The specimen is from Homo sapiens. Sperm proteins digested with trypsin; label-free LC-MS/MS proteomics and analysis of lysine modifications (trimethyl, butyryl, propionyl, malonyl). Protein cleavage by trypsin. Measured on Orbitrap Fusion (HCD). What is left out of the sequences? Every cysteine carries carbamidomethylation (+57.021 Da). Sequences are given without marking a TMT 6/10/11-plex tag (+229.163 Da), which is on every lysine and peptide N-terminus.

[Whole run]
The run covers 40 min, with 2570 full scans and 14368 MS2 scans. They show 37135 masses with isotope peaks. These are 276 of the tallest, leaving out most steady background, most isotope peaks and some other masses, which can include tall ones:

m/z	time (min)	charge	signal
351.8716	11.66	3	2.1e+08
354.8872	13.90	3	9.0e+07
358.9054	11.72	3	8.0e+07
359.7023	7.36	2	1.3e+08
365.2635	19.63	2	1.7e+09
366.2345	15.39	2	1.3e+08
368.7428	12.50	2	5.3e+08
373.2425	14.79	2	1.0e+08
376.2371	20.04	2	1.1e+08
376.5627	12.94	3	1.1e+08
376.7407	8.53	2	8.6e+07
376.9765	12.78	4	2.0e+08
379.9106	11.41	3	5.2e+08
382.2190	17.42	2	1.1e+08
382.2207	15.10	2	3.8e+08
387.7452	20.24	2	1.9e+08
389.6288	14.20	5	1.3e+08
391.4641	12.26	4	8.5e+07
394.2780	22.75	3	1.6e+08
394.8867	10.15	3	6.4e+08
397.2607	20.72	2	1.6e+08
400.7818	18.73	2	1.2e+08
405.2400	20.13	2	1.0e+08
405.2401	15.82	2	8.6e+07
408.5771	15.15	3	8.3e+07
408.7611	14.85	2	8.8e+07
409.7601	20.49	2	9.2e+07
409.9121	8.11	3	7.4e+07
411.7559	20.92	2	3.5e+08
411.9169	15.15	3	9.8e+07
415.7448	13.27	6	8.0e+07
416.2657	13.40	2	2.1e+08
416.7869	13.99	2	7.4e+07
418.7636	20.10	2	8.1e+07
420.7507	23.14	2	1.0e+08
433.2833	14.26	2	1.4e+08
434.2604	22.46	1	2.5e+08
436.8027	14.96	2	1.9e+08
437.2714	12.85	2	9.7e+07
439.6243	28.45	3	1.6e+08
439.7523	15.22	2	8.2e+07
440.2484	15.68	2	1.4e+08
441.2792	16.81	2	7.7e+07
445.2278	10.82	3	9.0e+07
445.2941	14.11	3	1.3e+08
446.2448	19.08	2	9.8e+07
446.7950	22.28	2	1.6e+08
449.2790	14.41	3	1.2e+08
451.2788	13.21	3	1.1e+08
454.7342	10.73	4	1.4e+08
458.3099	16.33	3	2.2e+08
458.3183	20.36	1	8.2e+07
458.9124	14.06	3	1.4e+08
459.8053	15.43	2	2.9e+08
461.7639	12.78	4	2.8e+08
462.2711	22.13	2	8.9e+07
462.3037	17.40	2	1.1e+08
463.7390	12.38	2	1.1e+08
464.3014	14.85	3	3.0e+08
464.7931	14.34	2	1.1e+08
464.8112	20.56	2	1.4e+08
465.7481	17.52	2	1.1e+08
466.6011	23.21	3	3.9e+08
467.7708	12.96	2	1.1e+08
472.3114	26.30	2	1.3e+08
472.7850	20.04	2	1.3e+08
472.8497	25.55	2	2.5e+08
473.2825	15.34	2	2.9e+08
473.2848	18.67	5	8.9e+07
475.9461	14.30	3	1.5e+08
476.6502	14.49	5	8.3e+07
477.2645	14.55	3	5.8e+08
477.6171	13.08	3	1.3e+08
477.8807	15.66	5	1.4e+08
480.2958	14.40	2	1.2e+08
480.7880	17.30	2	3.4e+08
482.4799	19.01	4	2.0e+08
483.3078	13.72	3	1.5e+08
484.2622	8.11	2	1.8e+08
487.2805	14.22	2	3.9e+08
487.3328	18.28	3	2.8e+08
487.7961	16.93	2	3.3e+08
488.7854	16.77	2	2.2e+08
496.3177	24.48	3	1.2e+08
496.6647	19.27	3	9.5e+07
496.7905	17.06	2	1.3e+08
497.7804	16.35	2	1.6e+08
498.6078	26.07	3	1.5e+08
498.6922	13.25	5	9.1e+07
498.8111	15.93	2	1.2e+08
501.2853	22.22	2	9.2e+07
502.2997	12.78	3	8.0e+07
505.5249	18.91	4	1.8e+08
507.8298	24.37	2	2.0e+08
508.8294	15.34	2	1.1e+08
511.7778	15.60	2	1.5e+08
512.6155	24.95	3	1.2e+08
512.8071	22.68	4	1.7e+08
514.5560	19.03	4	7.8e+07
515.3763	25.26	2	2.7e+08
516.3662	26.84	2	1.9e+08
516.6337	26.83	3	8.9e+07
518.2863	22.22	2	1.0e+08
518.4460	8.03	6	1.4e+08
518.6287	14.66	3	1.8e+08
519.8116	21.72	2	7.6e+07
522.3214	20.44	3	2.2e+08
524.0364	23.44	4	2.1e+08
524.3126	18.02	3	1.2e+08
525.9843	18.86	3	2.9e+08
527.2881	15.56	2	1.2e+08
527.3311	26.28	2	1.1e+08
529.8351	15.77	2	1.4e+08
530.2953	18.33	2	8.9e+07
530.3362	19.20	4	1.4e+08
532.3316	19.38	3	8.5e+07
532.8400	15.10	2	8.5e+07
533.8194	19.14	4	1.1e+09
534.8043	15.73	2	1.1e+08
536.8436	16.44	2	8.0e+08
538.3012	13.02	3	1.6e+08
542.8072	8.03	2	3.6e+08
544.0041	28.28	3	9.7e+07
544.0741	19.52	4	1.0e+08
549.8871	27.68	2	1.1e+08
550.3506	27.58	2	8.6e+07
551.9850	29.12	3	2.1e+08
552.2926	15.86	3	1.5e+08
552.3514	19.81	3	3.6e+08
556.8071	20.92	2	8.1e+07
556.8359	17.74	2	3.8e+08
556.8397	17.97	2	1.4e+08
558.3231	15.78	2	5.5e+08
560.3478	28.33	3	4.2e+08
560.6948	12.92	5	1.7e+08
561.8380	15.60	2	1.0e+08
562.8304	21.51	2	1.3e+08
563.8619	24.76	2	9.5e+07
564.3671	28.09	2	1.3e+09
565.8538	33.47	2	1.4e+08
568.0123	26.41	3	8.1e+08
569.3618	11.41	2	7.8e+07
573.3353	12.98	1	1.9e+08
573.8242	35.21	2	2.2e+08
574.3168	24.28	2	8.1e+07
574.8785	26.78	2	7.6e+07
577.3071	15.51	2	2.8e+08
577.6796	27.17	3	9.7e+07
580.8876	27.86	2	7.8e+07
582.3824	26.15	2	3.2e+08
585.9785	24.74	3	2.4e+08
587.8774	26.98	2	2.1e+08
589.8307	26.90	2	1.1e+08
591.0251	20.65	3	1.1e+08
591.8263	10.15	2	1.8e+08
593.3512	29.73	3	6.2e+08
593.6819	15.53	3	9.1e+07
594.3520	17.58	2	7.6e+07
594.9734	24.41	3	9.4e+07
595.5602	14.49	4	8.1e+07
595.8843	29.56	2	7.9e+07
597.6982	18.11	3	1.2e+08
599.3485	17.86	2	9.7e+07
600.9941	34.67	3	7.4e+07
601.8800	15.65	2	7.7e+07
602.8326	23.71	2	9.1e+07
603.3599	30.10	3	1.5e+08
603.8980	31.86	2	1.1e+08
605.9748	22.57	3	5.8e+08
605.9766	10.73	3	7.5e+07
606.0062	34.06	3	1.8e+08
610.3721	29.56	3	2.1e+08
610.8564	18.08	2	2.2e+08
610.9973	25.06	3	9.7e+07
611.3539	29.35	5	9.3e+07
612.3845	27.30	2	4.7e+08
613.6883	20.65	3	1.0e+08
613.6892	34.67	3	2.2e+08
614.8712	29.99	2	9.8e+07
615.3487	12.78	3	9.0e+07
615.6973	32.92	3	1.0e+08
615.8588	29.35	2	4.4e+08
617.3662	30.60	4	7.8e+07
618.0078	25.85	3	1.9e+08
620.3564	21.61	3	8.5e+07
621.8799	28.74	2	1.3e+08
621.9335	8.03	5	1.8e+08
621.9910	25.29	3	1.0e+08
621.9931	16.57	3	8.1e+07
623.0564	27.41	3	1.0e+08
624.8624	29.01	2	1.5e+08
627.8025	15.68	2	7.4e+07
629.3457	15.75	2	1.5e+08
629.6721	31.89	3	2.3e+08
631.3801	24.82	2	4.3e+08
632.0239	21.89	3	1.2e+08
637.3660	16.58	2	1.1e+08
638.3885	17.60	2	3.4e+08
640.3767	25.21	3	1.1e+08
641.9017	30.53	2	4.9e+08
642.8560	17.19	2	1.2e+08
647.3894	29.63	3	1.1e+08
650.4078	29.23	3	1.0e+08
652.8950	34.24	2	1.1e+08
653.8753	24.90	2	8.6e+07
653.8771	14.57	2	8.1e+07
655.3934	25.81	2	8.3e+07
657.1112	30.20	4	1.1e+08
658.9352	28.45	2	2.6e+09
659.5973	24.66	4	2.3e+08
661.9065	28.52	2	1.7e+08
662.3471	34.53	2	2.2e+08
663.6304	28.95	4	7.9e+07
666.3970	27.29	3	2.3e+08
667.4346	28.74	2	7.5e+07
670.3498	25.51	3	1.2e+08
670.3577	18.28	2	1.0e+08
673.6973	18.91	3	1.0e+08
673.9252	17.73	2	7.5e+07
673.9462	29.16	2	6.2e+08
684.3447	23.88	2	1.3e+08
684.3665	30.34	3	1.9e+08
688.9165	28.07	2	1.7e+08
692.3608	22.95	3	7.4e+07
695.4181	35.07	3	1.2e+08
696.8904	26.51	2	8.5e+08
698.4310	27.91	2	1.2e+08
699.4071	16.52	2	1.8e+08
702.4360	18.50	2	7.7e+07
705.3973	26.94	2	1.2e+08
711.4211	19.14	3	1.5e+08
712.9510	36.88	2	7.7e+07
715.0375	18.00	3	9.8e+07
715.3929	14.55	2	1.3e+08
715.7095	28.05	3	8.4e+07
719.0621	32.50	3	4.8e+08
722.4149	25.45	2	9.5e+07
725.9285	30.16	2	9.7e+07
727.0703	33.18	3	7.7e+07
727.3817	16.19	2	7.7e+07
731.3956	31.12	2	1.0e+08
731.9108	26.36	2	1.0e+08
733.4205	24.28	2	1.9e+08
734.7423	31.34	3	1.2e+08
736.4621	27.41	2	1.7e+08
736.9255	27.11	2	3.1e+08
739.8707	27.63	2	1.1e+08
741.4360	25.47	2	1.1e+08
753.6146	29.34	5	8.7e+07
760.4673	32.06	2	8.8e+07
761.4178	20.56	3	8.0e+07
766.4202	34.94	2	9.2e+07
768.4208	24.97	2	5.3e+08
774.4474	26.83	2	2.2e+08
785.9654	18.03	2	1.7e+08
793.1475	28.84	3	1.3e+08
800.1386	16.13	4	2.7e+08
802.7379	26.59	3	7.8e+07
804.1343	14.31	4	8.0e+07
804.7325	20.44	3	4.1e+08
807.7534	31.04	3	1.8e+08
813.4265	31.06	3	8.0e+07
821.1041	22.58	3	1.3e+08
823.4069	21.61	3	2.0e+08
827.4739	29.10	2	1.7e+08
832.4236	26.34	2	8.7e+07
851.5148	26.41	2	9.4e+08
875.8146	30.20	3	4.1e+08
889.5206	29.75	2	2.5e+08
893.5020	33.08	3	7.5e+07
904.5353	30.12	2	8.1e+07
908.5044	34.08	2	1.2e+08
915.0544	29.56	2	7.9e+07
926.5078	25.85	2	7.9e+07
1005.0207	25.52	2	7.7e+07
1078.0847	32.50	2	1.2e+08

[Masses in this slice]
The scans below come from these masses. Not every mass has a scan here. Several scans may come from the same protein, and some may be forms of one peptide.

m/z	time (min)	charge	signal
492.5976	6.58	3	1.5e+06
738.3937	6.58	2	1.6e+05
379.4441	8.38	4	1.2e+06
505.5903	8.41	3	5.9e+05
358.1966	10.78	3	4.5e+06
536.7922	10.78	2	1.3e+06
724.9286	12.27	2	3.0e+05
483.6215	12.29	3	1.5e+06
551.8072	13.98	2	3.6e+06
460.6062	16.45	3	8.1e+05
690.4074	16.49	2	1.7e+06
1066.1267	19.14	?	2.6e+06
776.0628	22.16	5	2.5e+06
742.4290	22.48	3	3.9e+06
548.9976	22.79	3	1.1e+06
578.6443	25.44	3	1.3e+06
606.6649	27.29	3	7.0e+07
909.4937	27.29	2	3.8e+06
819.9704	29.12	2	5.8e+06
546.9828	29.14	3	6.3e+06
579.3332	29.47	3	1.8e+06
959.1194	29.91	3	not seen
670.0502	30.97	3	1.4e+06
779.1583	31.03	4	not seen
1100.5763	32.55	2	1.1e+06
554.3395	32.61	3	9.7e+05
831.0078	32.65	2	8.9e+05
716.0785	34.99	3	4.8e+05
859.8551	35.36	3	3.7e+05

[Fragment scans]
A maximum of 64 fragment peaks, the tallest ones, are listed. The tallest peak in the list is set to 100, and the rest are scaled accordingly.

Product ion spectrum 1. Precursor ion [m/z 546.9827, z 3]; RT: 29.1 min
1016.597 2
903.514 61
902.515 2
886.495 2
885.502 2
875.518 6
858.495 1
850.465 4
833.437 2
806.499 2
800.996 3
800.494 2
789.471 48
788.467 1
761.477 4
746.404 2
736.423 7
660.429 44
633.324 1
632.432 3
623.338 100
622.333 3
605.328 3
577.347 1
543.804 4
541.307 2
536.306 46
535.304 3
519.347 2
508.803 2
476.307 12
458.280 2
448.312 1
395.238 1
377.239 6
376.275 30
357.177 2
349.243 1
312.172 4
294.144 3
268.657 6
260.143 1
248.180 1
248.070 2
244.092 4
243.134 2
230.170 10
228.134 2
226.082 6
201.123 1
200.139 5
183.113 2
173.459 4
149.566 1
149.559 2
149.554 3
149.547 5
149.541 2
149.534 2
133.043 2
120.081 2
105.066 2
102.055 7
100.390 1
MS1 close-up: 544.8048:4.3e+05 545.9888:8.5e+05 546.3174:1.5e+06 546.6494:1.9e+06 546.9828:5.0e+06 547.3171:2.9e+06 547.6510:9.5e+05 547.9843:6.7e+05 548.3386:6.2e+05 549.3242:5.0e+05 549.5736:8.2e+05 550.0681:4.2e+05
Candidate sequences:
  FVALENISCK - 0.99
Marked peaks:
| m/z | ion |
|---|---|
| 623.338 | y3 |
| 903.514 | b6 |
| 789.471 | b5 |
| 536.306 | y2 |
| 660.429 | b4 |
| 376.275 | y1 |
| 476.307 | b2 |
| 230.170 | intact tag |
| 102.055 | imm(E) |
| 736.423 | y4 |
| 875.518 | a6 |
| 226.082 | EN-H2O internal |
| 377.239 | b1 |
| 268.657 | y2²⁺ |
| 200.139 | NI-CO internal |
| 850.465 | y5 |
| 244.092 | EN internal |
| 761.477 | a5 |
| 312.172 | y3²⁺ |
| 632.432 | a4 |
| 605.328 | y3-H2O |
| 243.134 | LE internal |
| 120.081 | imm(F) |
| 541.307 | p-NH3³⁺ |
| 886.495 | b6-NH3 |
| 228.134 | NI internal |
| 1016.597 | b7 |
| 248.070 | SC internal |
| 357.177 | LEN internal |
| 519.347 | a3 |
| 833.437 | y5-NH3 |
| 133.043 | imm(C(cam)) |
| 183.113 | IS-H2O internal |
| 885.502 | b6-H2O |
| 260.143 | y2-NH3²⁺ |
| 349.243 | a1 |
| 201.123 | IS internal |
| 448.312 | a2 |

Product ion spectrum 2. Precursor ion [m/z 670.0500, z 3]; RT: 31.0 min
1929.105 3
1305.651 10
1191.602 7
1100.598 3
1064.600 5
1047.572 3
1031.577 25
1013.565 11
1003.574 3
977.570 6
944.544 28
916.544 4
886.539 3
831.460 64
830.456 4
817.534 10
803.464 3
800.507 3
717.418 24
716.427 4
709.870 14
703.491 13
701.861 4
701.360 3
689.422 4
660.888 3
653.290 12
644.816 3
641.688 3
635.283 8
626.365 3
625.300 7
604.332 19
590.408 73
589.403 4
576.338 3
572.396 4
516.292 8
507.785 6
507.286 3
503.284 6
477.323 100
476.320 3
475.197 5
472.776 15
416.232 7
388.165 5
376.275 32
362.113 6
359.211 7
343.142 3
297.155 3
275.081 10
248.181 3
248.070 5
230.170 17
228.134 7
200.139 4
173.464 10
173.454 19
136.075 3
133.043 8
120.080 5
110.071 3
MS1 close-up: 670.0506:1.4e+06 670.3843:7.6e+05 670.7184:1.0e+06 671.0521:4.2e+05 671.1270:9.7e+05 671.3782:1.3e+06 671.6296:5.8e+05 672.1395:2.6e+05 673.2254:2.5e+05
Candidate sequences:
  LCTLNLSCNLITK - 0.99
Marked peaks:
| m/z | ion |
|---|---|
| 477.323 | y2 |
| 590.408 | y3 |
| 831.460 | b5 |
| 376.275 | y1 |
| 944.544 | b6 |
| 1031.577 | b7 |
| 717.418 | b4 |
| 604.332 | b3 |
| 230.170 | intact tag |
| 703.491 | y4 |
| 1013.565 | b7-H2O |
| 1305.651 | b9 |
| 817.534 | y5 |
| 275.081 | CN internal |
| 133.043 | imm(C(cam)) |
| 228.134 | LN internal |
| 1191.602 | b8 |
| 503.284 | b2 |
| 977.570 | y6 |
| 362.113 | SCN internal |
| 248.070 | SC internal |
| 1064.600 | y7 |
| 388.165 | CNL internal |
| 475.197 | NLSC internal |
| 200.139 | LN-CO internal |
| 916.544 | a6 |
| 572.396 | y3-H2O |
| 689.422 | a4 |
| 576.338 | a3 |
| 1047.572 | y7-NH3 |
| 800.507 | y5-NH3 |
| 803.464 | a5 |

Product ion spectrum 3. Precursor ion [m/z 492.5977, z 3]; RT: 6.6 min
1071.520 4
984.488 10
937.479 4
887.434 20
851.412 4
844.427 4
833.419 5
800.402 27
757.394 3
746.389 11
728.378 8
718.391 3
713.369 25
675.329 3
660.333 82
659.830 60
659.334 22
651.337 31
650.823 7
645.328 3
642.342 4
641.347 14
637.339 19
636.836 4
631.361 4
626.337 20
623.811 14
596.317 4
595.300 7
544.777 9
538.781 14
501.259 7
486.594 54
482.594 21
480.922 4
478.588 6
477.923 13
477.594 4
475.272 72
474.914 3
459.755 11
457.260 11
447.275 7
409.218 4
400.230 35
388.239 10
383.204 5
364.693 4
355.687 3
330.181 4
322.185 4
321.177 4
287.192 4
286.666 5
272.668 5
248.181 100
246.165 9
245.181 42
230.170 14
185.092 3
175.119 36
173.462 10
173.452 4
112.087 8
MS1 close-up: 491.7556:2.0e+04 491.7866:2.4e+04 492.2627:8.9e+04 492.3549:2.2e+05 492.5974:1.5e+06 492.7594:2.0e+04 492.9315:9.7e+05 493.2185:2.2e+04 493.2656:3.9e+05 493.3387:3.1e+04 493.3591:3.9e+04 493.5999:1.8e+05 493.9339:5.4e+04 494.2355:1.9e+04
Candidate sequences:
  GTSPSSSSRPQR - 0.99
Marked peaks:
| m/z | ion |
|---|---|
| 475.272 | b3 |
| 486.594 | p-H2O³⁺ |
| 175.119 | y1 |
| 400.230 | y3 |
| 651.337 | b11²⁺ |
| 800.402 | y7-NH3 |
| 713.369 | y6-NH3 |
| 626.337 | y5-NH3 |
| 887.434 | y8-NH3 |
| 641.347 | b5-H2O |
| 230.170 | intact tag |
| 538.781 | b9²⁺ |
| 457.260 | b3-H2O |
| 746.389 | b6 |
| 984.488 | y9-NH3 |
| 388.239 | b2 |
| 544.777 | y10²⁺ |
| 728.378 | b6-H2O |
| 112.087 | imm(R-NH3) |
| 447.275 | a3 |
| 501.259 | y9²⁺ |
| 595.300 | y11²⁺ |
| 833.419 | b7 |
| 383.204 | y3-NH3 |
| 287.192 | b1 |
| 409.218 | y7²⁺ |
| 322.185 | y5²⁺ |
| 1071.520 | y10-NH3 |
| 718.391 | a6 |
| 185.092 | SP internal |

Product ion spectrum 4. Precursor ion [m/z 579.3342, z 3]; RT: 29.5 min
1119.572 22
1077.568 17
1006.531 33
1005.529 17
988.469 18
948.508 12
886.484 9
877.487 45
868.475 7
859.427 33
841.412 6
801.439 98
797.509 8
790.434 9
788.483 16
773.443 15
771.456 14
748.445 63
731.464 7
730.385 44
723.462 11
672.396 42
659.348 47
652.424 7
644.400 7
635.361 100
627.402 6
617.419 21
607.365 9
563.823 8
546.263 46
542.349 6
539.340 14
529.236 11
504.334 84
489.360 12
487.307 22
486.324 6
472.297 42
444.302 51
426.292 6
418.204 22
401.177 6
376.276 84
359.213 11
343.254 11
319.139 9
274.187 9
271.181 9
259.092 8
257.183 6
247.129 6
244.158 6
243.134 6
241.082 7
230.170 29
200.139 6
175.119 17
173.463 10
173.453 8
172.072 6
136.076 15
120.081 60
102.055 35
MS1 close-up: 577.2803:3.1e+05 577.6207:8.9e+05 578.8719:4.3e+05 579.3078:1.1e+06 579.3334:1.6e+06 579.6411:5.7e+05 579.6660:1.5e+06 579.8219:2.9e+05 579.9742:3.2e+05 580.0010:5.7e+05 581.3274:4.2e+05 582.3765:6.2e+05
Candidate sequences:
  LTPMEFGNLQK - 0.99
Marked peaks:
| m/z | ion |
|---|---|
| 801.439 | b5 |
| 376.276 | y1 |
| 504.334 | y2 |
| 120.081 | imm(F) |
| 444.302 | b2 |
| 672.396 | b4 |
| 102.055 | imm(E) |
| 230.170 | intact tag |
| 487.307 | y2-NH3 |
| 1119.572 | b8 |
| 617.419 | y3 |
| 1005.529 | b7 |
| 788.483 | y5 |
| 773.443 | a5 |
| 771.456 | y5-NH3 |
| 948.508 | b6 |
| 343.254 | b1 |
| 319.139 | FGN internal |
| 644.400 | a4 |
| 731.464 | y4 |
| 426.292 | b2-H2O |
| 486.324 | y2-H2O |
| 244.158 | y2-NH3²⁺ |

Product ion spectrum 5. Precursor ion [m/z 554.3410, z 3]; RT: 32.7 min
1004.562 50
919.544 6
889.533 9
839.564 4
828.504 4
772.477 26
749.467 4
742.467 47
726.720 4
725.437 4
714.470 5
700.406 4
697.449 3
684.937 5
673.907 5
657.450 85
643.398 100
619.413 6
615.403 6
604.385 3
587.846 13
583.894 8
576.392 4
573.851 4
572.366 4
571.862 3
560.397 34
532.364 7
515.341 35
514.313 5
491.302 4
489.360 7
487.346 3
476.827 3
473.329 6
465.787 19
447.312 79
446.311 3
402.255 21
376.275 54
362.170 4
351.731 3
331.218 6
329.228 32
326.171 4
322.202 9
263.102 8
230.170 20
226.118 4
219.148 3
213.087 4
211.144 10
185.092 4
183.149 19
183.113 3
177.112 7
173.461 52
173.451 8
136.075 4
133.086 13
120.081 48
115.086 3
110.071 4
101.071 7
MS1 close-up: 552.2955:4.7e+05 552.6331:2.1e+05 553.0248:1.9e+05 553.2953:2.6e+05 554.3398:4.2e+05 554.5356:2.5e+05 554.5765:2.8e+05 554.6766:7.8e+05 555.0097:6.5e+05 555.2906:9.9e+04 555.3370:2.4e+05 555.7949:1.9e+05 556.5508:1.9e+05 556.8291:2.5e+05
Candidate sequences:
  TALQVFDPLAK - 0.99
Marked peaks:
| m/z | ion |
|---|---|
| 643.398 | b4 |
| 657.450 | y4 |
| 447.312 | y2 |
| 376.275 | y1 |
| 1004.562 | b7 |
| 120.081 | imm(F) |
| 742.467 | b5 |
| 515.341 | b3 |
| 560.397 | y3 |
| 329.228 | y4²⁺ |
| 772.477 | y5 |
| 402.255 | b2 |
| 230.170 | intact tag |
| 183.149 | PL-CO internal |
| 211.144 | PL internal |
| 889.533 | b6 |
| 263.102 | FD internal |
| 101.071 | imm(Q) |
| 331.218 | b1 |
| 919.544 | y6 |
| 615.403 | a4 |
| 714.470 | a5 |
| 362.170 | VFD internal |
| 326.171 | DPL internal |
| 725.437 | b5-NH3 |
| 213.087 | DP internal |
| 185.092 | DP-CO internal |
| 487.346 | a3 |

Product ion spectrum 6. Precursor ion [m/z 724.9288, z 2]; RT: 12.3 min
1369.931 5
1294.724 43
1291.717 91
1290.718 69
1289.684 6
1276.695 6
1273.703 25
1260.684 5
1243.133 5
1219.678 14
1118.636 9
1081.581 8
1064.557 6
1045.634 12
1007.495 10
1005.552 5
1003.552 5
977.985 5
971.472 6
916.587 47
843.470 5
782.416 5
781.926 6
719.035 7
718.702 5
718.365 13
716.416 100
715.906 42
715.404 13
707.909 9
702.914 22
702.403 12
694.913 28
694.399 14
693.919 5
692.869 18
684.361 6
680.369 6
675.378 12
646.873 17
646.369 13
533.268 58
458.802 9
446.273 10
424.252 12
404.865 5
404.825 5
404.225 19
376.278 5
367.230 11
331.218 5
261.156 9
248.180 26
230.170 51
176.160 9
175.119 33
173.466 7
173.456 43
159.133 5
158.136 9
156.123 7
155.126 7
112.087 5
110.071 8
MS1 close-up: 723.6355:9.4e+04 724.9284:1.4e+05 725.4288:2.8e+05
Candidate sequences:
  TLKDEQTR - 0.90
Marked peaks:
| m/z | ion |
|---|---|
| 716.416 | p-NH3²⁺ |
| 533.268 | y4 |
| 230.170 | intact tag |
| 916.587 | b4 |
| 175.119 | y1 |
| 404.225 | y3 |
| 1045.634 | b5 |
| 1118.636 | y7 |
| 1005.552 | y6 |
| 331.218 | b1 |
| 112.087 | imm(R-NH3) |

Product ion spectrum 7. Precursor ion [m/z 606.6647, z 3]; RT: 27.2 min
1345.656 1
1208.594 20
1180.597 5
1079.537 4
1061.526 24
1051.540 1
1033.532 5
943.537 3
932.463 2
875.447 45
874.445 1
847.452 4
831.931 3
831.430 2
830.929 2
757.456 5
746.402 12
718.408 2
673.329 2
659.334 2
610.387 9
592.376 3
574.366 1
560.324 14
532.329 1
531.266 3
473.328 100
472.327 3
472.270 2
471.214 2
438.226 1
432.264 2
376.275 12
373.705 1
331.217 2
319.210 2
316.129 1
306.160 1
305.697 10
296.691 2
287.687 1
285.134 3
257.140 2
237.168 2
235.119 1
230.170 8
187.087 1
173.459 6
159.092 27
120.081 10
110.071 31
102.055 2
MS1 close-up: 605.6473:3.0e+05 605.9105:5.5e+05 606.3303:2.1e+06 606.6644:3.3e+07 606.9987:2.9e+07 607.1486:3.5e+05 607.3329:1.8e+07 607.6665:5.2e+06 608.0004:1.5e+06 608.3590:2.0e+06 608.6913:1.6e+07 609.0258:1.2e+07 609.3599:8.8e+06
Candidate sequences:
  TTQWEWFHPK - 0.99
Marked peaks:
| m/z | ion |
|---|---|
| 473.328 | y2 |
| 875.447 | b5 |
| 110.071 | imm(H) |
| 159.092 | imm(W) |
| 1061.526 | b6 |
| 1208.594 | b7 |
| 560.324 | b3 |
| 746.402 | b4 |
| 376.275 | y1 |
| 120.081 | imm(F) |
| 305.697 | y3²⁺ |
| 610.387 | y3 |
| 230.170 | intact tag |
| 1033.532 | a6 |
| 757.456 | y4 |
| 1180.597 | a7 |
| 847.452 | a5 |
| 285.134 | FH internal |
| 943.537 | y5 |
| 592.376 | y3-H2O |
| 237.168 | y2²⁺ |
| 718.408 | a4 |
| 257.140 | FH-CO internal |
| 472.270 | y5²⁺ |
| 673.329 | b8²⁺ |
| 432.264 | b2 |
| 471.214 | WFH internal |
| 331.217 | b1 |
| 102.055 | imm(E) |
| 532.329 | a3 |
| 1345.656 | b8 |
| 235.119 | HP internal |
| 316.129 | WE internal |

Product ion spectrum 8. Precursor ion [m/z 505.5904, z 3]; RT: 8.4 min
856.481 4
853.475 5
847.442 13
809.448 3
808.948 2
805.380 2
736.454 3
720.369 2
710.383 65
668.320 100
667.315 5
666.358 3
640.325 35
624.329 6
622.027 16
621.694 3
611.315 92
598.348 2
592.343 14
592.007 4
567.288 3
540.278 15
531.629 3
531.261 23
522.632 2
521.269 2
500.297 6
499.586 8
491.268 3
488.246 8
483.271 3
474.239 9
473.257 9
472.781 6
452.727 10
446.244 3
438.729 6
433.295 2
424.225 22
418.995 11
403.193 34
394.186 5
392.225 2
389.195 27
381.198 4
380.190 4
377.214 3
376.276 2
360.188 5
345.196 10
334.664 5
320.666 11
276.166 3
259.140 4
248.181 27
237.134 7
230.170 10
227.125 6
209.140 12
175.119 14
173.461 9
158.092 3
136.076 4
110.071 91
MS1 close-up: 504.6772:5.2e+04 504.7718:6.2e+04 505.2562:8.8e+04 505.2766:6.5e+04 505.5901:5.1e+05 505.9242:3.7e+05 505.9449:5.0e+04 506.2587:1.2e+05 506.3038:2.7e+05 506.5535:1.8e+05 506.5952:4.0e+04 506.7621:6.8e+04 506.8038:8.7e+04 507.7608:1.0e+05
Candidate sequences:
  DEGHHVAYTTR - 0.99
Marked peaks:
| m/z | ion |
|---|---|
| 668.320 | b4 |
| 611.315 | y5 |
| 110.071 | imm(H) |
| 710.383 | y6 |
| 640.325 | a4 |
| 403.193 | b5²⁺ |
| 531.261 | b3 |
| 424.225 | y7²⁺ |
| 540.278 | y4 |
| 175.119 | y1 |
| 847.442 | y7 |
| 209.140 | HV-CO internal |
| 452.727 | b6²⁺ |
| 345.196 | b1 |
| 230.170 | intact tag |
| 474.239 | b2 |
| 499.586 | p-H2O³⁺ |
| 488.246 | b7²⁺ |
| 237.134 | HV internal |
| 334.664 | b4²⁺ |
| 360.188 | y3-NH3 |
| 394.186 | b5-H2O²⁺ |
| 136.076 | imm(Y) |
| 259.140 | y2-NH3 |
| 158.092 | y1-NH3 |
| 377.214 | y3 |
| 276.166 | y2 |
| 446.244 | a2 |
| 805.380 | b5 |
| 521.269 | y9²⁺ |

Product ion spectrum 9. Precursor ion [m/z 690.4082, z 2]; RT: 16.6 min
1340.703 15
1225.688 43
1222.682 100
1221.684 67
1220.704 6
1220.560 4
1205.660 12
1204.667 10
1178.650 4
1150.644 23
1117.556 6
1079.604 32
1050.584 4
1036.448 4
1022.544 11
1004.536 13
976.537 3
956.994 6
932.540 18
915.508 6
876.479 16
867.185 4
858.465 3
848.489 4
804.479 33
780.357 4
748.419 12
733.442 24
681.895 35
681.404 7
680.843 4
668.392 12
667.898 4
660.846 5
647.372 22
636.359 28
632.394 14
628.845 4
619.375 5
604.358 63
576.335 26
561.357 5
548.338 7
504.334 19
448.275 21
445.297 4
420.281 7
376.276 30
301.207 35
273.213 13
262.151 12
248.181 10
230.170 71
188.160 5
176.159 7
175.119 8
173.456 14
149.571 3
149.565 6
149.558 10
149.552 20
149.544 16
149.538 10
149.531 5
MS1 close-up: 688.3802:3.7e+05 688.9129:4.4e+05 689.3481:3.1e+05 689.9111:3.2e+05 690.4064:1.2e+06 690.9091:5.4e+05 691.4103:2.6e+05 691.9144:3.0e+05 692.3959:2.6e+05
Candidate sequences:
  AFQATQQK - 0.99
Marked peaks:
| m/z | ion |
|---|---|
| 230.170 | intact tag |
| 681.895 | p-NH3²⁺ |
| 301.207 | b1 |
| 804.479 | y5 |
| 1079.604 | y7 |
| 376.276 | y1 |
| 576.335 | b3 |
| 733.442 | y4 |
| 647.372 | b4 |
| 448.275 | b2 |
| 504.334 | y2 |
| 932.540 | y6 |
| 876.479 | b6 |
| 632.394 | y3 |
| 273.213 | a1 |
| 1004.536 | b7 |
| 748.419 | b5 |
| 681.404 | p-H2O²⁺ |
| 420.281 | a2 |
| 548.338 | a3 |
| 915.508 | y6-NH3 |
| 619.375 | a4 |
| 848.489 | a6 |
| 858.465 | b6-H2O |
| 976.537 | a7 |

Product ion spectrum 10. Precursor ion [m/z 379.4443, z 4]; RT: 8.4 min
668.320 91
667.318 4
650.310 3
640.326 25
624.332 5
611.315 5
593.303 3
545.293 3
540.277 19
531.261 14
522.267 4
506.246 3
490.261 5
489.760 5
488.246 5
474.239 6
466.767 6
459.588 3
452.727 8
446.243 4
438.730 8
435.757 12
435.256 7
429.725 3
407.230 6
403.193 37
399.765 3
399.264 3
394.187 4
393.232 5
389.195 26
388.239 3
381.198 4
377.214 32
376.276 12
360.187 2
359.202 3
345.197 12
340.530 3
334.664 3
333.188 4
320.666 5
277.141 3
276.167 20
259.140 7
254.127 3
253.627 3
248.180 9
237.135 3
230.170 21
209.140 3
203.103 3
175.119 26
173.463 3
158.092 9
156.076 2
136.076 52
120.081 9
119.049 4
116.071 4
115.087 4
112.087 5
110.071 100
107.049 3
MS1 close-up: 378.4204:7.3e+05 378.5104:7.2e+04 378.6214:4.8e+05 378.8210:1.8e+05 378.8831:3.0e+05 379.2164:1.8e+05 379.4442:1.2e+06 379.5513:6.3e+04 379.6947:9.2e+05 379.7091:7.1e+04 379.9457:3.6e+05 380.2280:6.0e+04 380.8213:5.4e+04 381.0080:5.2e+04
The same neutral mass as scan 8, in a different charge state and at about the same time. Recurring here: that scan's b5²⁺, b6²⁺, b7²⁺, y1, y2, y3, y4 and y5.
Candidate sequences:
  DEGHHVAYTTR - 0.99
Marked peaks:
| m/z | ion |
|---|---|
| 110.071 | imm(H) |
| 668.320 | b4 |
| 136.076 | imm(Y) |
| 403.193 | b5²⁺ |
| 377.214 | y3 |
| 175.119 | y1 |
| 640.326 | a4 |
| 230.170 | intact tag |
| 276.167 | y2 |
| 540.277 | y4 |
| 531.261 | b3 |
| 345.197 | b1 |
| 158.092 | y1-NH3 |
| 452.727 | b6²⁺ |
| 259.140 | y2-NH3 |
| 474.239 | b2 |
| 488.246 | b7²⁺ |
| 112.087 | imm(R-NH3) |
| 611.315 | y5 |
| 522.267 | y4-H2O |
| 394.187 | b5-H2O²⁺ |
| 446.243 | a2 |
| 334.664 | b4²⁺ |
| 209.140 | HV-CO internal |
| 203.103 | TT internal |
| 237.135 | HV internal |
| 359.202 | y3-H2O |
| 650.310 | b4-H2O |
| 593.303 | y5-H2O |
| 360.187 | y3-NH3 |

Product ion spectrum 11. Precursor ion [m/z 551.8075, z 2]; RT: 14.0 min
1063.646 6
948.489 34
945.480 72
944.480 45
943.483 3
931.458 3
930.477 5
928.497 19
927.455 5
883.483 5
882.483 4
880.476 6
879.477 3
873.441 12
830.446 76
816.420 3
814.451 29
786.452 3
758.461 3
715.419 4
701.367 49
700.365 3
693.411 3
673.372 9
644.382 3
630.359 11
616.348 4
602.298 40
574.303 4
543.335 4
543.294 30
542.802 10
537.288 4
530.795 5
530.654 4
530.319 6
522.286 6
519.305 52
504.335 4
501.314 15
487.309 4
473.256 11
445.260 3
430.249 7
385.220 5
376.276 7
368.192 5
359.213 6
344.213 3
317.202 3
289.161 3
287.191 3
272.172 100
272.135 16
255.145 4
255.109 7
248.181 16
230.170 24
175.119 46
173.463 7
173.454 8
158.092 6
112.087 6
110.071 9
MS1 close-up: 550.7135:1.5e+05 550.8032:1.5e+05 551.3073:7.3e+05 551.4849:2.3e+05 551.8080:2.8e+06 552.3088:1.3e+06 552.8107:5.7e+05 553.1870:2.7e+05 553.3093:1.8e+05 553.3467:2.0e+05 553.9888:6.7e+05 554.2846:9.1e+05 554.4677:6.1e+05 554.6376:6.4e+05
Candidate sequences:
  GGEEVLNR - 0.99
Marked peaks:
| m/z | ion |
|---|---|
| 701.367 | b5 |
| 175.119 | y1 |
| 602.298 | b4 |
| 543.294 | p-NH3²⁺ |
| 814.451 | b6 |
| 230.170 | intact tag |
| 928.497 | b7 |
| 272.135 | y2-NH3 |
| 501.314 | y4 |
| 473.256 | b3 |
| 630.359 | y5 |
| 542.802 | p-H2O²⁺ |
| 673.372 | a5 |
| 112.087 | imm(R-NH3) |
| 158.092 | y1-NH3 |
| 385.220 | y3-NH3 |
| 574.303 | a4 |
| 816.420 | y7 |
| 786.452 | a6 |
| 287.191 | b1 |
| 289.161 | y2 |
| 445.260 | a3 |
| 344.213 | b2 |

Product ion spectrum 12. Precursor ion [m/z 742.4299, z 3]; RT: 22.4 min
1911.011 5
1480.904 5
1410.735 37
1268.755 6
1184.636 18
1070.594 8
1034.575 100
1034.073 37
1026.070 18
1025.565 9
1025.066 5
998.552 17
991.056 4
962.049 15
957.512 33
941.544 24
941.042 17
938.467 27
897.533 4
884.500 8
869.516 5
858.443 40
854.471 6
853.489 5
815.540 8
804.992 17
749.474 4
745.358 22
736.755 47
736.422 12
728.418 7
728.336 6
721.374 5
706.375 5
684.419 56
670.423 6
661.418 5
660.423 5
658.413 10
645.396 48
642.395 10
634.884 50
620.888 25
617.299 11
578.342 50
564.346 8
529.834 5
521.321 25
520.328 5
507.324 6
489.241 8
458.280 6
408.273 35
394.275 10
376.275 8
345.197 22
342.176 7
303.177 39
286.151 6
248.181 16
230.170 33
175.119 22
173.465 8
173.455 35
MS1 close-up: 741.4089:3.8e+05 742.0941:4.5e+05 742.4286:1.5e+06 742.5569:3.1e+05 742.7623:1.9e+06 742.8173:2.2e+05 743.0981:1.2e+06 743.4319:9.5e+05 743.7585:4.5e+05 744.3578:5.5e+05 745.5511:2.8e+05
Candidate sequences:
  DLKPENIVLQQGEQR - 0.99
Marked peaks:
| m/z | ion |
|---|---|
| 684.419 | b8²⁺ |
| 634.884 | b7²⁺ |
| 578.342 | b6²⁺ |
| 736.755 | p-NH3³⁺ |
| 858.443 | y7 |
| 303.177 | y2 |
| 1410.735 | y12 |
| 408.273 | b3²⁺ |
| 230.170 | intact tag |
| 957.512 | y8 |
| 521.321 | b5²⁺ |
| 941.544 | y14²⁺ 13C |
| 745.358 | y6 |
| 345.197 | b1 |
| 175.119 | y1 |
| 1184.636 | y10 |
| 941.042 | y14²⁺ |
| 804.992 | b10²⁺ |
| 962.049 | b13²⁺ |
| 736.422 | p-H2O³⁺ |
| 617.299 | y5 |
| 884.500 | y13²⁺ |
| 489.241 | y4 |
| 815.540 | b3 |
| 1070.594 | y9 |
| 728.336 | y6-NH3 |
| 458.280 | b2 |
| 1268.755 | b7 |
| 286.151 | y2-NH3 |
| 1480.904 | b9 |
| 897.533 | b12²⁺ |

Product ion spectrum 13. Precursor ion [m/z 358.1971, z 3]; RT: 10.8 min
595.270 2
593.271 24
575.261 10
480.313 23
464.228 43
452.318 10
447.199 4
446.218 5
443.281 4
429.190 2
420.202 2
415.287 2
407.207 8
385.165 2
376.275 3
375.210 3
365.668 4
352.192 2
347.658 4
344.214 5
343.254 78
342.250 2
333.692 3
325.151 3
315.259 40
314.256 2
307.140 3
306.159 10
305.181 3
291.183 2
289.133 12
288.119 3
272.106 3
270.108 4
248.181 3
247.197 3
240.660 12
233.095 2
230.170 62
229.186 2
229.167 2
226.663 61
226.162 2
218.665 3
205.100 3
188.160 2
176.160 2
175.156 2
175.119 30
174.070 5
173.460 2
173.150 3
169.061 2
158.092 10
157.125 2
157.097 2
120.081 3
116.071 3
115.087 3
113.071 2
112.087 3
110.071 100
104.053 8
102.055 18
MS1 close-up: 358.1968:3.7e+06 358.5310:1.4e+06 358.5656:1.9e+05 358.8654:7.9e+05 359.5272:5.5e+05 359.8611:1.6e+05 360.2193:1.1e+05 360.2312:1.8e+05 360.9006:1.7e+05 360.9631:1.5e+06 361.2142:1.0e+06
Candidate sequences:
  LHEGTMR - 0.99
Marked peaks:
| m/z | ion |
|---|---|
| 110.071 | imm(H) |
| 343.254 | b1 |
| 230.170 | intact tag |
| 464.228 | y4 |
| 315.259 | a1 |
| 175.119 | y1 |
| 593.271 | y5 |
| 480.313 | b2 |
| 102.055 | imm(E) |
| 289.133 | y2-NH3 |
| 240.660 | b2²⁺ |
| 306.159 | y2 |
| 575.261 | y5-H2O |
| 452.318 | a2 |
| 158.092 | y1-NH3 |
| 104.053 | imm(M) |
| 407.207 | y3 |
| 446.218 | y4-H2O |
| 365.668 | y6²⁺ |
| 447.199 | y4-NH3 |
| 270.108 | EGT-H2O internal |
| 205.100 | TM-CO internal |
| 112.087 | imm(R-NH3) |
| 305.181 | b3²⁺ |
| 333.692 | b4²⁺ |
| 288.119 | EGT internal |
| 375.210 | b5-H2O²⁺ |
| 233.095 | TM internal |
| 352.192 | p-H2O³⁺ |

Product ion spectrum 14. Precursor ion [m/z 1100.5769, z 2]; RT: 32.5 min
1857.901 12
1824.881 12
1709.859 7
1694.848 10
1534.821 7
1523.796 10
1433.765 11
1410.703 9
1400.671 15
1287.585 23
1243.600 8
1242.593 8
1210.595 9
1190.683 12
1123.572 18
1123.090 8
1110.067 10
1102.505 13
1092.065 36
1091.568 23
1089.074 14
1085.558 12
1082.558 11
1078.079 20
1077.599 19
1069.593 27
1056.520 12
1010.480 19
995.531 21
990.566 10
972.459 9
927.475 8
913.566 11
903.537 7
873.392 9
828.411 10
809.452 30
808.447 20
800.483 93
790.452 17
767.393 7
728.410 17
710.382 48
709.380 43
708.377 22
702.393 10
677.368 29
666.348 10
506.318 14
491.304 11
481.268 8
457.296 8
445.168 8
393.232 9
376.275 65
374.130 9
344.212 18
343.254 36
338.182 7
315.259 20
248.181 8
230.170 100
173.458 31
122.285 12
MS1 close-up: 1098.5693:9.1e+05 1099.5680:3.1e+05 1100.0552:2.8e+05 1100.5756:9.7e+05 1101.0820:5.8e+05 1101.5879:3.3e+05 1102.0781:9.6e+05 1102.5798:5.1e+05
Candidate sequences:
  IYCTGGELSSLLGEDK - 0.90
Marked peaks:
| m/z | ion |
|---|---|
| 230.170 | intact tag |
| 376.275 | y1 |
| 1092.065 | p-NH3²⁺ |
| 343.254 | b1 |
| 677.368 | y4 |
| 1091.568 | p-H2O²⁺ |
| 708.377 | y12-H2O²⁺ |
| 315.259 | a1 |
| 1010.480 | b7 |
| 1077.599 | y8 |
| 1123.572 | b8 |
| 790.452 | y5 |
| 506.318 | b2 |
| 1824.881 | b15 |
| 1190.683 | y9 |
| 1857.901 | y15 |
| 491.304 | y2 |
| 1433.765 | y12 |
| 990.566 | y7 |
| 1523.796 | b12 |
| 1694.848 | y14 |
| 666.348 | b3 |
| 1210.595 | b9 |
| 1410.703 | b11 |
| 767.393 | b4 |
| 1534.821 | y13 |
| 903.537 | y6 |
| 1709.859 | b14 |

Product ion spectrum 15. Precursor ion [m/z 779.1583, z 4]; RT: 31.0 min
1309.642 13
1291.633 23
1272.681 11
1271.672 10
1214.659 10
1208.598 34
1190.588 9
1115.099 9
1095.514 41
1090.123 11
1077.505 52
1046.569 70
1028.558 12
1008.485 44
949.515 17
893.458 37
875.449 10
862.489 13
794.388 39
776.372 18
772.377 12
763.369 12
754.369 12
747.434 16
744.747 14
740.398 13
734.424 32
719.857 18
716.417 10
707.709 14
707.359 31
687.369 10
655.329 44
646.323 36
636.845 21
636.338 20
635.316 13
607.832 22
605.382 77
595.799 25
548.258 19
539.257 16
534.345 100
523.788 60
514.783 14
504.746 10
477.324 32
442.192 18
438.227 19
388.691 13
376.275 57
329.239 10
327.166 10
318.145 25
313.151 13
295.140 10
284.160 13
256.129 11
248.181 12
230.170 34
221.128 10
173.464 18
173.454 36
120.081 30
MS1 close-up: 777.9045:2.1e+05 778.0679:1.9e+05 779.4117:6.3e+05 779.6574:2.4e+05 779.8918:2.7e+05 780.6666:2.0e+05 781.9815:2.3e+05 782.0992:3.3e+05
Candidate sequences:
  NYEASVDSLTFSVVTGPAPSQEAGTK - 0.99
Marked peaks:
| m/z | ion |
|---|---|
| 534.345 | y3 |
| 605.382 | y4 |
| 1046.569 | y8 |
| 523.788 | y8²⁺ |
| 376.275 | y1 |
| 1077.505 | b8-H2O |
| 1008.485 | b7 |
| 1095.514 | b8 |
| 794.388 | b5 |
| 893.458 | b6 |
| 1208.598 | b9 |
| 230.170 | intact tag |
| 734.424 | y5 |
| 477.324 | y2 |
| 707.359 | b4 |
| 120.081 | imm(F) |
| 1291.633 | b10-H2O |
| 607.832 | y10²⁺ |
| 636.845 | y11²⁺ 13C |
| 636.338 | y11²⁺ |
| 442.192 | PSQE internal |
| 776.372 | b5-H2O |
| 949.515 | y7 |
| 514.783 | y8-H2O²⁺ |
| 313.151 | PSQ internal |
| 1309.642 | b10 |
| 862.489 | y6 |
| 1028.558 | y8-H2O |
| 256.129 | TGP internal |
| 1272.681 | y11 13C |
| 716.417 | y5-H2O |
| 1214.659 | y10 |
| 1271.672 | y11 |
| 327.166 | TGPA internal |
| 875.449 | b6-H2O |
| 295.140 | PSQ-H2O internal |
| 1190.588 | b9-H2O |

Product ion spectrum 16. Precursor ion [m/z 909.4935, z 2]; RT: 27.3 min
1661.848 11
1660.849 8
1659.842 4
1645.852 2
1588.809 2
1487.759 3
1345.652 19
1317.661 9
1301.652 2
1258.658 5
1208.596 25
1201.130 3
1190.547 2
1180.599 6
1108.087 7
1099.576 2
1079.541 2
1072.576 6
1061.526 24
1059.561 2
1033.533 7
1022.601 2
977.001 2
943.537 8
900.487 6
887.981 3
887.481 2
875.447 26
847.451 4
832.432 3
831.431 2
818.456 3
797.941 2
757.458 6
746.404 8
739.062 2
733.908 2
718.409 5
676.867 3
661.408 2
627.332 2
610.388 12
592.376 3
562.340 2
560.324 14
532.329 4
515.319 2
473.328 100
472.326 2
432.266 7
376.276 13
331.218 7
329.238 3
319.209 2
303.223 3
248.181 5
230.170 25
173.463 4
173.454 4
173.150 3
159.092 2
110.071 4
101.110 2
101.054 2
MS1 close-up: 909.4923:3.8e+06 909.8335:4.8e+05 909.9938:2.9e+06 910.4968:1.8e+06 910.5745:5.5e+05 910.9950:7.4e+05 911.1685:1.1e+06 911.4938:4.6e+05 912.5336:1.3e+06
Same neutral mass as scan 7, in a different charge state and at about the same time. Recurring here: scan 7's b6, b7, b8, y1, y2, y3, y4 and y5.
Candidate sequences:
  TTQWEWFHPK - 0.99
Marked peaks:
| m/z | ion |
|---|---|
| 473.328 | y2 |
| 875.447 | b5 |
| 1208.596 | b7 |
| 230.170 | intact tag |
| 1061.526 | b6 |
| 1345.652 | b8 |
| 560.324 | b3 |
| 376.276 | y1 |
| 610.388 | y3 |
| 1317.661 | a8 |
| 746.404 | b4 |
| 943.537 | y5 |
| 331.218 | b1 |
| 432.266 | b2 |
| 1033.533 | a6 |
| 1072.576 | y6 |
| 757.458 | y4 |
| 1180.599 | a7 |
| 900.487 | p-H2O²⁺ |
| 718.409 | a4 |
| 1258.658 | y7 |
| 110.071 | imm(H) |
| 532.329 | a3 |
| 847.451 | a5 |
| 1487.759 | y9 |
| 303.223 | a1 |
| 592.376 | y3-H2O |
| 159.092 | imm(W) |

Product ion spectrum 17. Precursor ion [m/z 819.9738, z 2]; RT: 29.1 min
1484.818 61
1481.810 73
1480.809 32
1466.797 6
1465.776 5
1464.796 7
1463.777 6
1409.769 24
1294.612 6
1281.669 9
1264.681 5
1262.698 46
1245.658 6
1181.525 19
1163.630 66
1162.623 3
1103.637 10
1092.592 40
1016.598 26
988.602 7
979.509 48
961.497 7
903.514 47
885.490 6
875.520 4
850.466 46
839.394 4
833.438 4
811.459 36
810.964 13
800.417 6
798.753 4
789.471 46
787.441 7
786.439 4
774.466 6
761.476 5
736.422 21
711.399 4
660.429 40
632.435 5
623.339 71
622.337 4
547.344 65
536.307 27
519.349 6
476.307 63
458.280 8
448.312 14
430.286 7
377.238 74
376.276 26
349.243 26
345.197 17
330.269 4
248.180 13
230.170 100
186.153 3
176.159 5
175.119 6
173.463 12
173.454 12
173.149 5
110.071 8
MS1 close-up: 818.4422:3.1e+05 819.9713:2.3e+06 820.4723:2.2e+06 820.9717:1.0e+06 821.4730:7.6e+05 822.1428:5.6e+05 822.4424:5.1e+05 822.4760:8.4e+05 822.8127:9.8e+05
Same neutral mass as scan 1, at another charge and at about the same time. Shared peaks include that scan's b5, b6, b7, y1, y2, y3, y4 and y5.
Candidate sequences:
  FVALENISCK - 0.90
Marked peaks:
| m/z | ion |
|---|---|
| 230.170 | intact tag |
| 377.238 | b1 |
| 623.339 | y3 |
| 1163.630 | y8 |
| 547.344 | b3 |
| 476.307 | b2 |
| 979.509 | y6 |
| 903.514 | b6 |
| 850.466 | y5 |
| 789.471 | b5 |
| 1262.698 | y9 |
| 660.429 | b4 |
| 1092.592 | y7 |
| 811.459 | p-NH3²⁺ |
| 536.307 | y2 |
| 376.276 | y1 |
| 349.243 | a1 |
| 1016.598 | b7 |
| 736.422 | y4 |
| 448.312 | a2 |
| 810.964 | p-H2O²⁺ |
| 1103.637 | b8 |
| 961.497 | y6-H2O |
| 988.602 | a7 |
| 1245.658 | b9-H2O |
| 519.349 | a3 |
| 761.476 | a5 |
| 632.435 | a4 |
| 833.438 | y5-NH3 |
| 875.520 | a6 |

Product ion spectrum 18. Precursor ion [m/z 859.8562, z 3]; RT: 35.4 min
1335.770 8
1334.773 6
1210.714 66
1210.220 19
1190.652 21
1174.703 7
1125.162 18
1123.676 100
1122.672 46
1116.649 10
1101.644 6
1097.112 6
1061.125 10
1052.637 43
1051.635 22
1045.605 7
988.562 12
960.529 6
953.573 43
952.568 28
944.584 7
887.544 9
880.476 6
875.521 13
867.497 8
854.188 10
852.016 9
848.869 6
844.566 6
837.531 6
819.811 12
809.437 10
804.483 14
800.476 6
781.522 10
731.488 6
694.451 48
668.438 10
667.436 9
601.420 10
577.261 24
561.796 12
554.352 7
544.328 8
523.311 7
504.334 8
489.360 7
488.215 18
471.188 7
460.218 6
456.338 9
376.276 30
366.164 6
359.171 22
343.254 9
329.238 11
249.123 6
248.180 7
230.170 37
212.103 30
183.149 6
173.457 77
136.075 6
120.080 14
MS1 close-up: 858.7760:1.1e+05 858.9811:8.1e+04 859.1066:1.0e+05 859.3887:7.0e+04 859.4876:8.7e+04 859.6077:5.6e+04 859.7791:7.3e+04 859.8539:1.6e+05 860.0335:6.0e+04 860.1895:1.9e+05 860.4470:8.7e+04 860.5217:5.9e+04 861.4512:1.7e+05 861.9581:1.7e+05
Candidate sequences:
  VQSFLASLDGEKLELLK - 0.99
Marked peaks:
| m/z | ion |
|---|---|
| 694.451 | y8²⁺ |
| 230.170 | intact tag |
| 376.276 | y1 |
| 1190.652 | b9 |
| 1125.162 | y16²⁺ |
| 804.483 | b5 |
| 120.080 | imm(F) |
| 875.521 | b6 |
| 988.562 | b14²⁺ |
| 329.238 | b1 |
| 601.420 | y6²⁺ |
| 1061.125 | y15²⁺ |
| 854.188 | p-NH3³⁺ |
| 1116.649 | y16-NH3²⁺ |
| 852.016 | y11²⁺ |
| 887.544 | y12²⁺ |
| 867.497 | b12²⁺ |
| 544.328 | b3 |
| 489.360 | y2 |
| 1101.644 | b16²⁺ |
| 844.566 | y5 |
| 731.488 | y4 |

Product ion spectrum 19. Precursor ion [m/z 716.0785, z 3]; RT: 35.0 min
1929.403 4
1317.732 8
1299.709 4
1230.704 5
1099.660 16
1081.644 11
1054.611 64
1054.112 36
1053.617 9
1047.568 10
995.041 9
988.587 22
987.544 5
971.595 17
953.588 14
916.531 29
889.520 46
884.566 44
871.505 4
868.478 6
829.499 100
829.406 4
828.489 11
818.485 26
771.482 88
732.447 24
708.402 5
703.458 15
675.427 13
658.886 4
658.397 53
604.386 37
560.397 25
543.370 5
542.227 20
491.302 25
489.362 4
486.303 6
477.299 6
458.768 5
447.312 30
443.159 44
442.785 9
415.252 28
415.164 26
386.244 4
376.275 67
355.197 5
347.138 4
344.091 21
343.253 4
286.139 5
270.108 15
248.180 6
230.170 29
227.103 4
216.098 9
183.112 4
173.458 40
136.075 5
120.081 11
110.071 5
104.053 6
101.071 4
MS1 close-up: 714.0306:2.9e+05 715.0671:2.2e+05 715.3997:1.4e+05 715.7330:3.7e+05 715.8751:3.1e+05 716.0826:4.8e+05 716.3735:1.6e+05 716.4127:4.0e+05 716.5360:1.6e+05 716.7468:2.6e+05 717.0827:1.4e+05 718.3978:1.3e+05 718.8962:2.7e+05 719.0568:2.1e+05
Candidate sequences:
  LSLDLLSQMSPGDLAK - 0.99
Marked peaks:
| m/z | ion |
|---|---|
| 829.499 | y6 |
| 771.482 | b5 |
| 376.275 | y1 |
| 658.397 | b4 |
| 884.566 | b6 |
| 447.312 | y2 |
| 916.531 | y7 |
| 230.170 | intact tag |
| 415.252 | y6²⁺ |
| 560.397 | y3 |
| 732.447 | y5 |
| 971.595 | b7 |
| 1099.660 | b8 |
| 270.108 | PGD internal |
| 953.588 | b7-H2O |
| 675.427 | y4 |
| 1081.644 | b8-H2O |
| 1047.568 | y8 |
| 216.098 | SQ internal |
| 1317.732 | b10 |
| 104.053 | imm(M) |
| 286.139 | GDL internal |
| 1230.704 | b9 |
| 458.768 | y7²⁺ |
| 543.370 | b3 |
| 1299.709 | b10-H2O |
| 101.071 | imm(Q) |
| 347.138 | SQM internal |
| 343.253 | b1 |

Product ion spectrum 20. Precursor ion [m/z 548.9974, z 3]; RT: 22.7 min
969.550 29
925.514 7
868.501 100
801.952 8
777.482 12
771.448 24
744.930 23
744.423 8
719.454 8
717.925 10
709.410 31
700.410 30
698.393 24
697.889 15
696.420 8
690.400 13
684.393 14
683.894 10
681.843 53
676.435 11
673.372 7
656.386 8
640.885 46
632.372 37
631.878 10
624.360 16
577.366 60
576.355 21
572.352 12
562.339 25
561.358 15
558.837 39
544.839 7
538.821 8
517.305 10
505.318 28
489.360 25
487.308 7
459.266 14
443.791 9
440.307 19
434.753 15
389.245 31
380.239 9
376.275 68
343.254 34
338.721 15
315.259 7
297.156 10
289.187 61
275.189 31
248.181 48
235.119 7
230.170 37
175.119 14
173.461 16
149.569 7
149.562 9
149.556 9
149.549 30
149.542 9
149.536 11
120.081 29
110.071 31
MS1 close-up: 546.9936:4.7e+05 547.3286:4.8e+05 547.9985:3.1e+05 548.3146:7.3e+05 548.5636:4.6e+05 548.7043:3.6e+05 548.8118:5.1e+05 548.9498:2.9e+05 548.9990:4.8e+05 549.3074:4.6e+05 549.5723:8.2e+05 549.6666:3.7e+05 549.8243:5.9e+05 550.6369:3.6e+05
Candidate sequences:
  LPHVTPAQIVNAR - 0.99
Marked peaks:
| m/z | ion |
|---|---|
| 868.501 | y8 |
| 289.187 | b3²⁺ |
| 577.366 | b3 |
| 230.170 | intact tag |
| 343.254 | b1 |
| 110.071 | imm(H) |
| 389.245 | b5²⁺ |
| 700.410 | y6 |
| 969.550 | y9 |
| 771.448 | y7 |
| 440.307 | b2 |
| 338.721 | b4²⁺ |
| 434.753 | y8²⁺ |
| 459.266 | y4 |
| 175.119 | y1 |
| 572.352 | y5 |
| 777.482 | b5 |
| 676.435 | b4 |
| 297.156 | PAQ internal |
| 380.239 | b5-H2O²⁺ |
| 315.259 | a1 |

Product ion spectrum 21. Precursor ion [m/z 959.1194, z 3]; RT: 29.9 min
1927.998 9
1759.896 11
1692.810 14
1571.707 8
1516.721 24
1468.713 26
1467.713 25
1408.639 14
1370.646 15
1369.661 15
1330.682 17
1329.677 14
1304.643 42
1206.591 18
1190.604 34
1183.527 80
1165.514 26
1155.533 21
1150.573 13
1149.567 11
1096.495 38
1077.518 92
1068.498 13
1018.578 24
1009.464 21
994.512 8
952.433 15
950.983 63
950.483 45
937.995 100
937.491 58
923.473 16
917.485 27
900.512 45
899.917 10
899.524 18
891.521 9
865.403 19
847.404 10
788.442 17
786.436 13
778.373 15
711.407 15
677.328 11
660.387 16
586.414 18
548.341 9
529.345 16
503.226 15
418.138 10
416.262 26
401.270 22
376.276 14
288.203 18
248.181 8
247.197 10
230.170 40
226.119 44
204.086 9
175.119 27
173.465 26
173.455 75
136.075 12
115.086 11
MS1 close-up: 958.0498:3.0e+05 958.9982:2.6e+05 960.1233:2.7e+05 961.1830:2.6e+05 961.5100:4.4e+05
Candidate sequences:
  WTCTSSGSSPQYNICEQMIQIR - 0.99
Marked peaks:
| m/z | ion |
|---|---|
| 1077.518 | y8 |
| 1183.527 | b9 |
| 1304.643 | y10 |
| 230.170 | intact tag |
| 1096.495 | b8 |
| 1190.604 | y9 |
| 917.485 | y7 |
| 175.119 | y1 |
| 1165.514 | b9-H2O |
| 1468.713 | y11 13C |
| 416.262 | y3 |
| 1467.713 | y11 |
| 1009.464 | b7 |
| 1155.533 | a9 |
| 865.403 | b5 |
| 288.203 | y2 |
| 788.442 | y6 |
| 529.345 | y4 |
| 660.387 | y5 |
| 778.373 | b4 |
| 503.226 | PQYN internal |
| 952.433 | b6 |
| 1692.810 | y13 |
| 1408.639 | b11 |
| 1068.498 | a8 |
| 136.075 | imm(Y) |
| 677.328 | b3 |
| 418.138 | CEQ internal |
| 847.404 | b5-H2O |
| 1571.707 | b12 |

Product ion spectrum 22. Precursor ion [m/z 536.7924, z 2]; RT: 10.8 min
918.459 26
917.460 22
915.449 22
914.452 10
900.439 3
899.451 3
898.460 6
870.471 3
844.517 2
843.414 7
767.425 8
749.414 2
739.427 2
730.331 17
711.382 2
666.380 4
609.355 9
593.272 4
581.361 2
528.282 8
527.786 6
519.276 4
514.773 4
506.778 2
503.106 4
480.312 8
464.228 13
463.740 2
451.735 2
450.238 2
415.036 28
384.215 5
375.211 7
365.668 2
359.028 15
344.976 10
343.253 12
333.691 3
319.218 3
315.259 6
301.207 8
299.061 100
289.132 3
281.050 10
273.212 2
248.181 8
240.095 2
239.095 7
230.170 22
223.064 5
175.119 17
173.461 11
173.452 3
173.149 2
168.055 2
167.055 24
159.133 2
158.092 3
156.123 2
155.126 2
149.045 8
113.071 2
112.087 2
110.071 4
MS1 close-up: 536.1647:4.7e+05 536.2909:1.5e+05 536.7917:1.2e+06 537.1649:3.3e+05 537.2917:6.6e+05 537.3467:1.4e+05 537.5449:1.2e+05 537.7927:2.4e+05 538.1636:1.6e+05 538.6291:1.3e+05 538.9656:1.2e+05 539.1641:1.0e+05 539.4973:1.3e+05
The same neutral mass as scan 13, in a different charge state and at about the same time. Shared peaks include that scan's b1, b2, b4²⁺, y1, y4, y5 and y6²⁺.
Candidate sequences:
  LHEGTMR - 0.99
Marked peaks:
| m/z | ion |
|---|---|
| 230.170 | intact tag |
| 175.119 | y1 |
| 730.331 | y6 |
| 464.228 | y4 |
| 343.253 | b1 |
| 609.355 | b3 |
| 767.425 | b5 |
| 528.282 | p-NH3²⁺ |
| 480.312 | b2 |
| 375.211 | b5-H2O²⁺ |
| 527.786 | p-H2O²⁺ |
| 898.460 | b6 |
| 315.259 | a1 |
| 384.215 | b5²⁺ |
| 593.272 | y5 |
| 110.071 | imm(H) |
| 666.380 | b4 |
| 333.691 | b4²⁺ |
| 158.092 | y1-NH3 |
| 289.132 | y2-NH3 |
| 870.471 | a6 |
| 749.414 | b5-H2O |
| 112.087 | imm(R-NH3) |
| 739.427 | a5 |
| 365.668 | y6²⁺ |
| 581.361 | a3 |

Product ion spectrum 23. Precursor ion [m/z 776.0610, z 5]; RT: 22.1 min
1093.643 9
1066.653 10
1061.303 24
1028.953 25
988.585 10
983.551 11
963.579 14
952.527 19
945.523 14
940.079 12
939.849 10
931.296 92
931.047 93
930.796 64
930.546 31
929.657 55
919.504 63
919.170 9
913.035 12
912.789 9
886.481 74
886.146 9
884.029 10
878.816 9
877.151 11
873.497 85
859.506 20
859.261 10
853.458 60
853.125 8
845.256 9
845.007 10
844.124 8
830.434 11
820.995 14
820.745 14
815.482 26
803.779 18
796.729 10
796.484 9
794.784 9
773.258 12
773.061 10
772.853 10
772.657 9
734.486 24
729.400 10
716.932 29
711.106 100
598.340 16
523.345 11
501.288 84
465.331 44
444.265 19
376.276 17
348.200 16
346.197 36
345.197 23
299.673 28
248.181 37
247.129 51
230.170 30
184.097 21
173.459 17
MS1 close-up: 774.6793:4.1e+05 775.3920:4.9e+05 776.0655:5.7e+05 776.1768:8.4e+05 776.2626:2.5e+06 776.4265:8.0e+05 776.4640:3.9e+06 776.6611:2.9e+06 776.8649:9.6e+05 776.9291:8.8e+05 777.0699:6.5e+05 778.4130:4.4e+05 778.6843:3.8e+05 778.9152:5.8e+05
Candidate sequences:
  DVGPPPPVSKPSEPRPSPEPQISIPVKK - 0.99
Marked peaks:
| m/z | ion |
|---|---|
| 711.106 | y15³⁺ |
| 873.497 | b13²⁺ |
| 501.288 | b3 |
| 929.657 | y4 |
| 465.331 | y4²⁺ |
| 230.170 | intact tag |
| 716.932 | b10²⁺ |
| 815.482 | y18³⁺ |
| 1028.953 | y22³⁺ |
| 1061.303 | y23³⁺ |
| 734.486 | y9²⁺ |
| 345.197 | b1 |
| 444.265 | b2 |
| 803.779 | b19³⁺ |
| 376.276 | y1 |
| 598.340 | b4 |
| 963.579 | y20³⁺ |
| 945.523 | b23³⁺ |
| 772.853 | p-NH3⁵⁺ 13C |
| 878.816 | b21³⁺ |
| 772.657 | p-NH3⁵⁺ |

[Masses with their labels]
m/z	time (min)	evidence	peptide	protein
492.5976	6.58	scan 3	GTSPSSSSRPQR	NUP93
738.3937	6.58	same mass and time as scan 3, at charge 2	GTSPSSSSRPQR	NUP93
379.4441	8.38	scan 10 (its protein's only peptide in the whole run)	DEGHHVAYTTR	MUC2 (rests on one peptide)
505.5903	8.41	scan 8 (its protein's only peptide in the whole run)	DEGHHVAYTTR	MUC2 (rests on one peptide)
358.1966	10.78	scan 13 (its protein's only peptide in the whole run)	LHEGTMR	SAXO5 (rests on one peptide)
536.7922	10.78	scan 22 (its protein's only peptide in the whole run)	LHEGTMR	SAXO5 (rests on one peptide)
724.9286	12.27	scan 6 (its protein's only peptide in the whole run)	TLKDEQTR	TAOK3 (rests on one peptide)
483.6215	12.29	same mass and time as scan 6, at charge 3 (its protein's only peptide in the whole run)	TLKDEQTR	TAOK3 (rests on one peptide)
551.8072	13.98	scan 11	GGEEVLNR	SYNJ2
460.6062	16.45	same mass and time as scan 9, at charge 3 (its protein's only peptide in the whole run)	AFQATQQK	SETD7 (rests on one peptide)
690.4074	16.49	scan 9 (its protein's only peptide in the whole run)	AFQATQQK	SETD7 (rests on one peptide)
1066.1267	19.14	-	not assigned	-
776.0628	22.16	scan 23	DVGPPPPVSKPSEPRPSPEPQISIPVKK	PDHX
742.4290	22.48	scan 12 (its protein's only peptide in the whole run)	DLKPENIVLQQGEQR	IKBKB (rests on one peptide)
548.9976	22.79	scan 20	LPHVTPAQIVNAR	RSPH6A
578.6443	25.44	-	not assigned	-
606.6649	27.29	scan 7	TTQWEWFHPK	RSPH6A
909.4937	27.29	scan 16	TTQWEWFHPK	RSPH6A
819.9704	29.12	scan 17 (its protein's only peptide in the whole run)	FVALENISCK	NPLOC4 (rests on one peptide)
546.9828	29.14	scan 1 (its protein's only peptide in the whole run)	FVALENISCK	NPLOC4 (rests on one peptide)
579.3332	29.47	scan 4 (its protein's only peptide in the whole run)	LTPMEFGNLQK	MUC5AC (rests on one peptide)
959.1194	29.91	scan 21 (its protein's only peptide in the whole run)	WTCTSSGSSPQYNICEQMIQIR	CYFIP1 (rests on one peptide)
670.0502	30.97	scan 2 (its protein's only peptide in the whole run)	LCTLNLSCNLITK	LRRCC1 (rests on one peptide)
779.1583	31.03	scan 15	NYEASVDSLTFSVVTGPAPSQEAGTK	TGM2
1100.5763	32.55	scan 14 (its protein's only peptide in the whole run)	IYCTGGELSSLLGEDK	ADAM7 (rests on one peptide)
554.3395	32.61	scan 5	TALQVFDPLAK	SYNJ2
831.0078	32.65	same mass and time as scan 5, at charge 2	TALQVFDPLAK	SYNJ2
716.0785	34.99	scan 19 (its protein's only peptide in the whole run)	LSLDLLSQMSPGDLAK	LRSAM1 (rests on one peptide)
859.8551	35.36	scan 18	VQSFLASLDGEKLELLK	FAM114A1

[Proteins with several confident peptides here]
- Scans 5 and 11: 2 peptides of Synaptojanin-2 (SYNJ2, O15056). These scans cover residues 308-315 and 1485-1495 of its 1496 residues.
- Scans 7, 16 and 20: 2 peptides of Radial spoke head protein 6 homolog A (RSPH6A, Q9H0K4). These scans cover residues 246-255 and 441-453 of its 717 residues.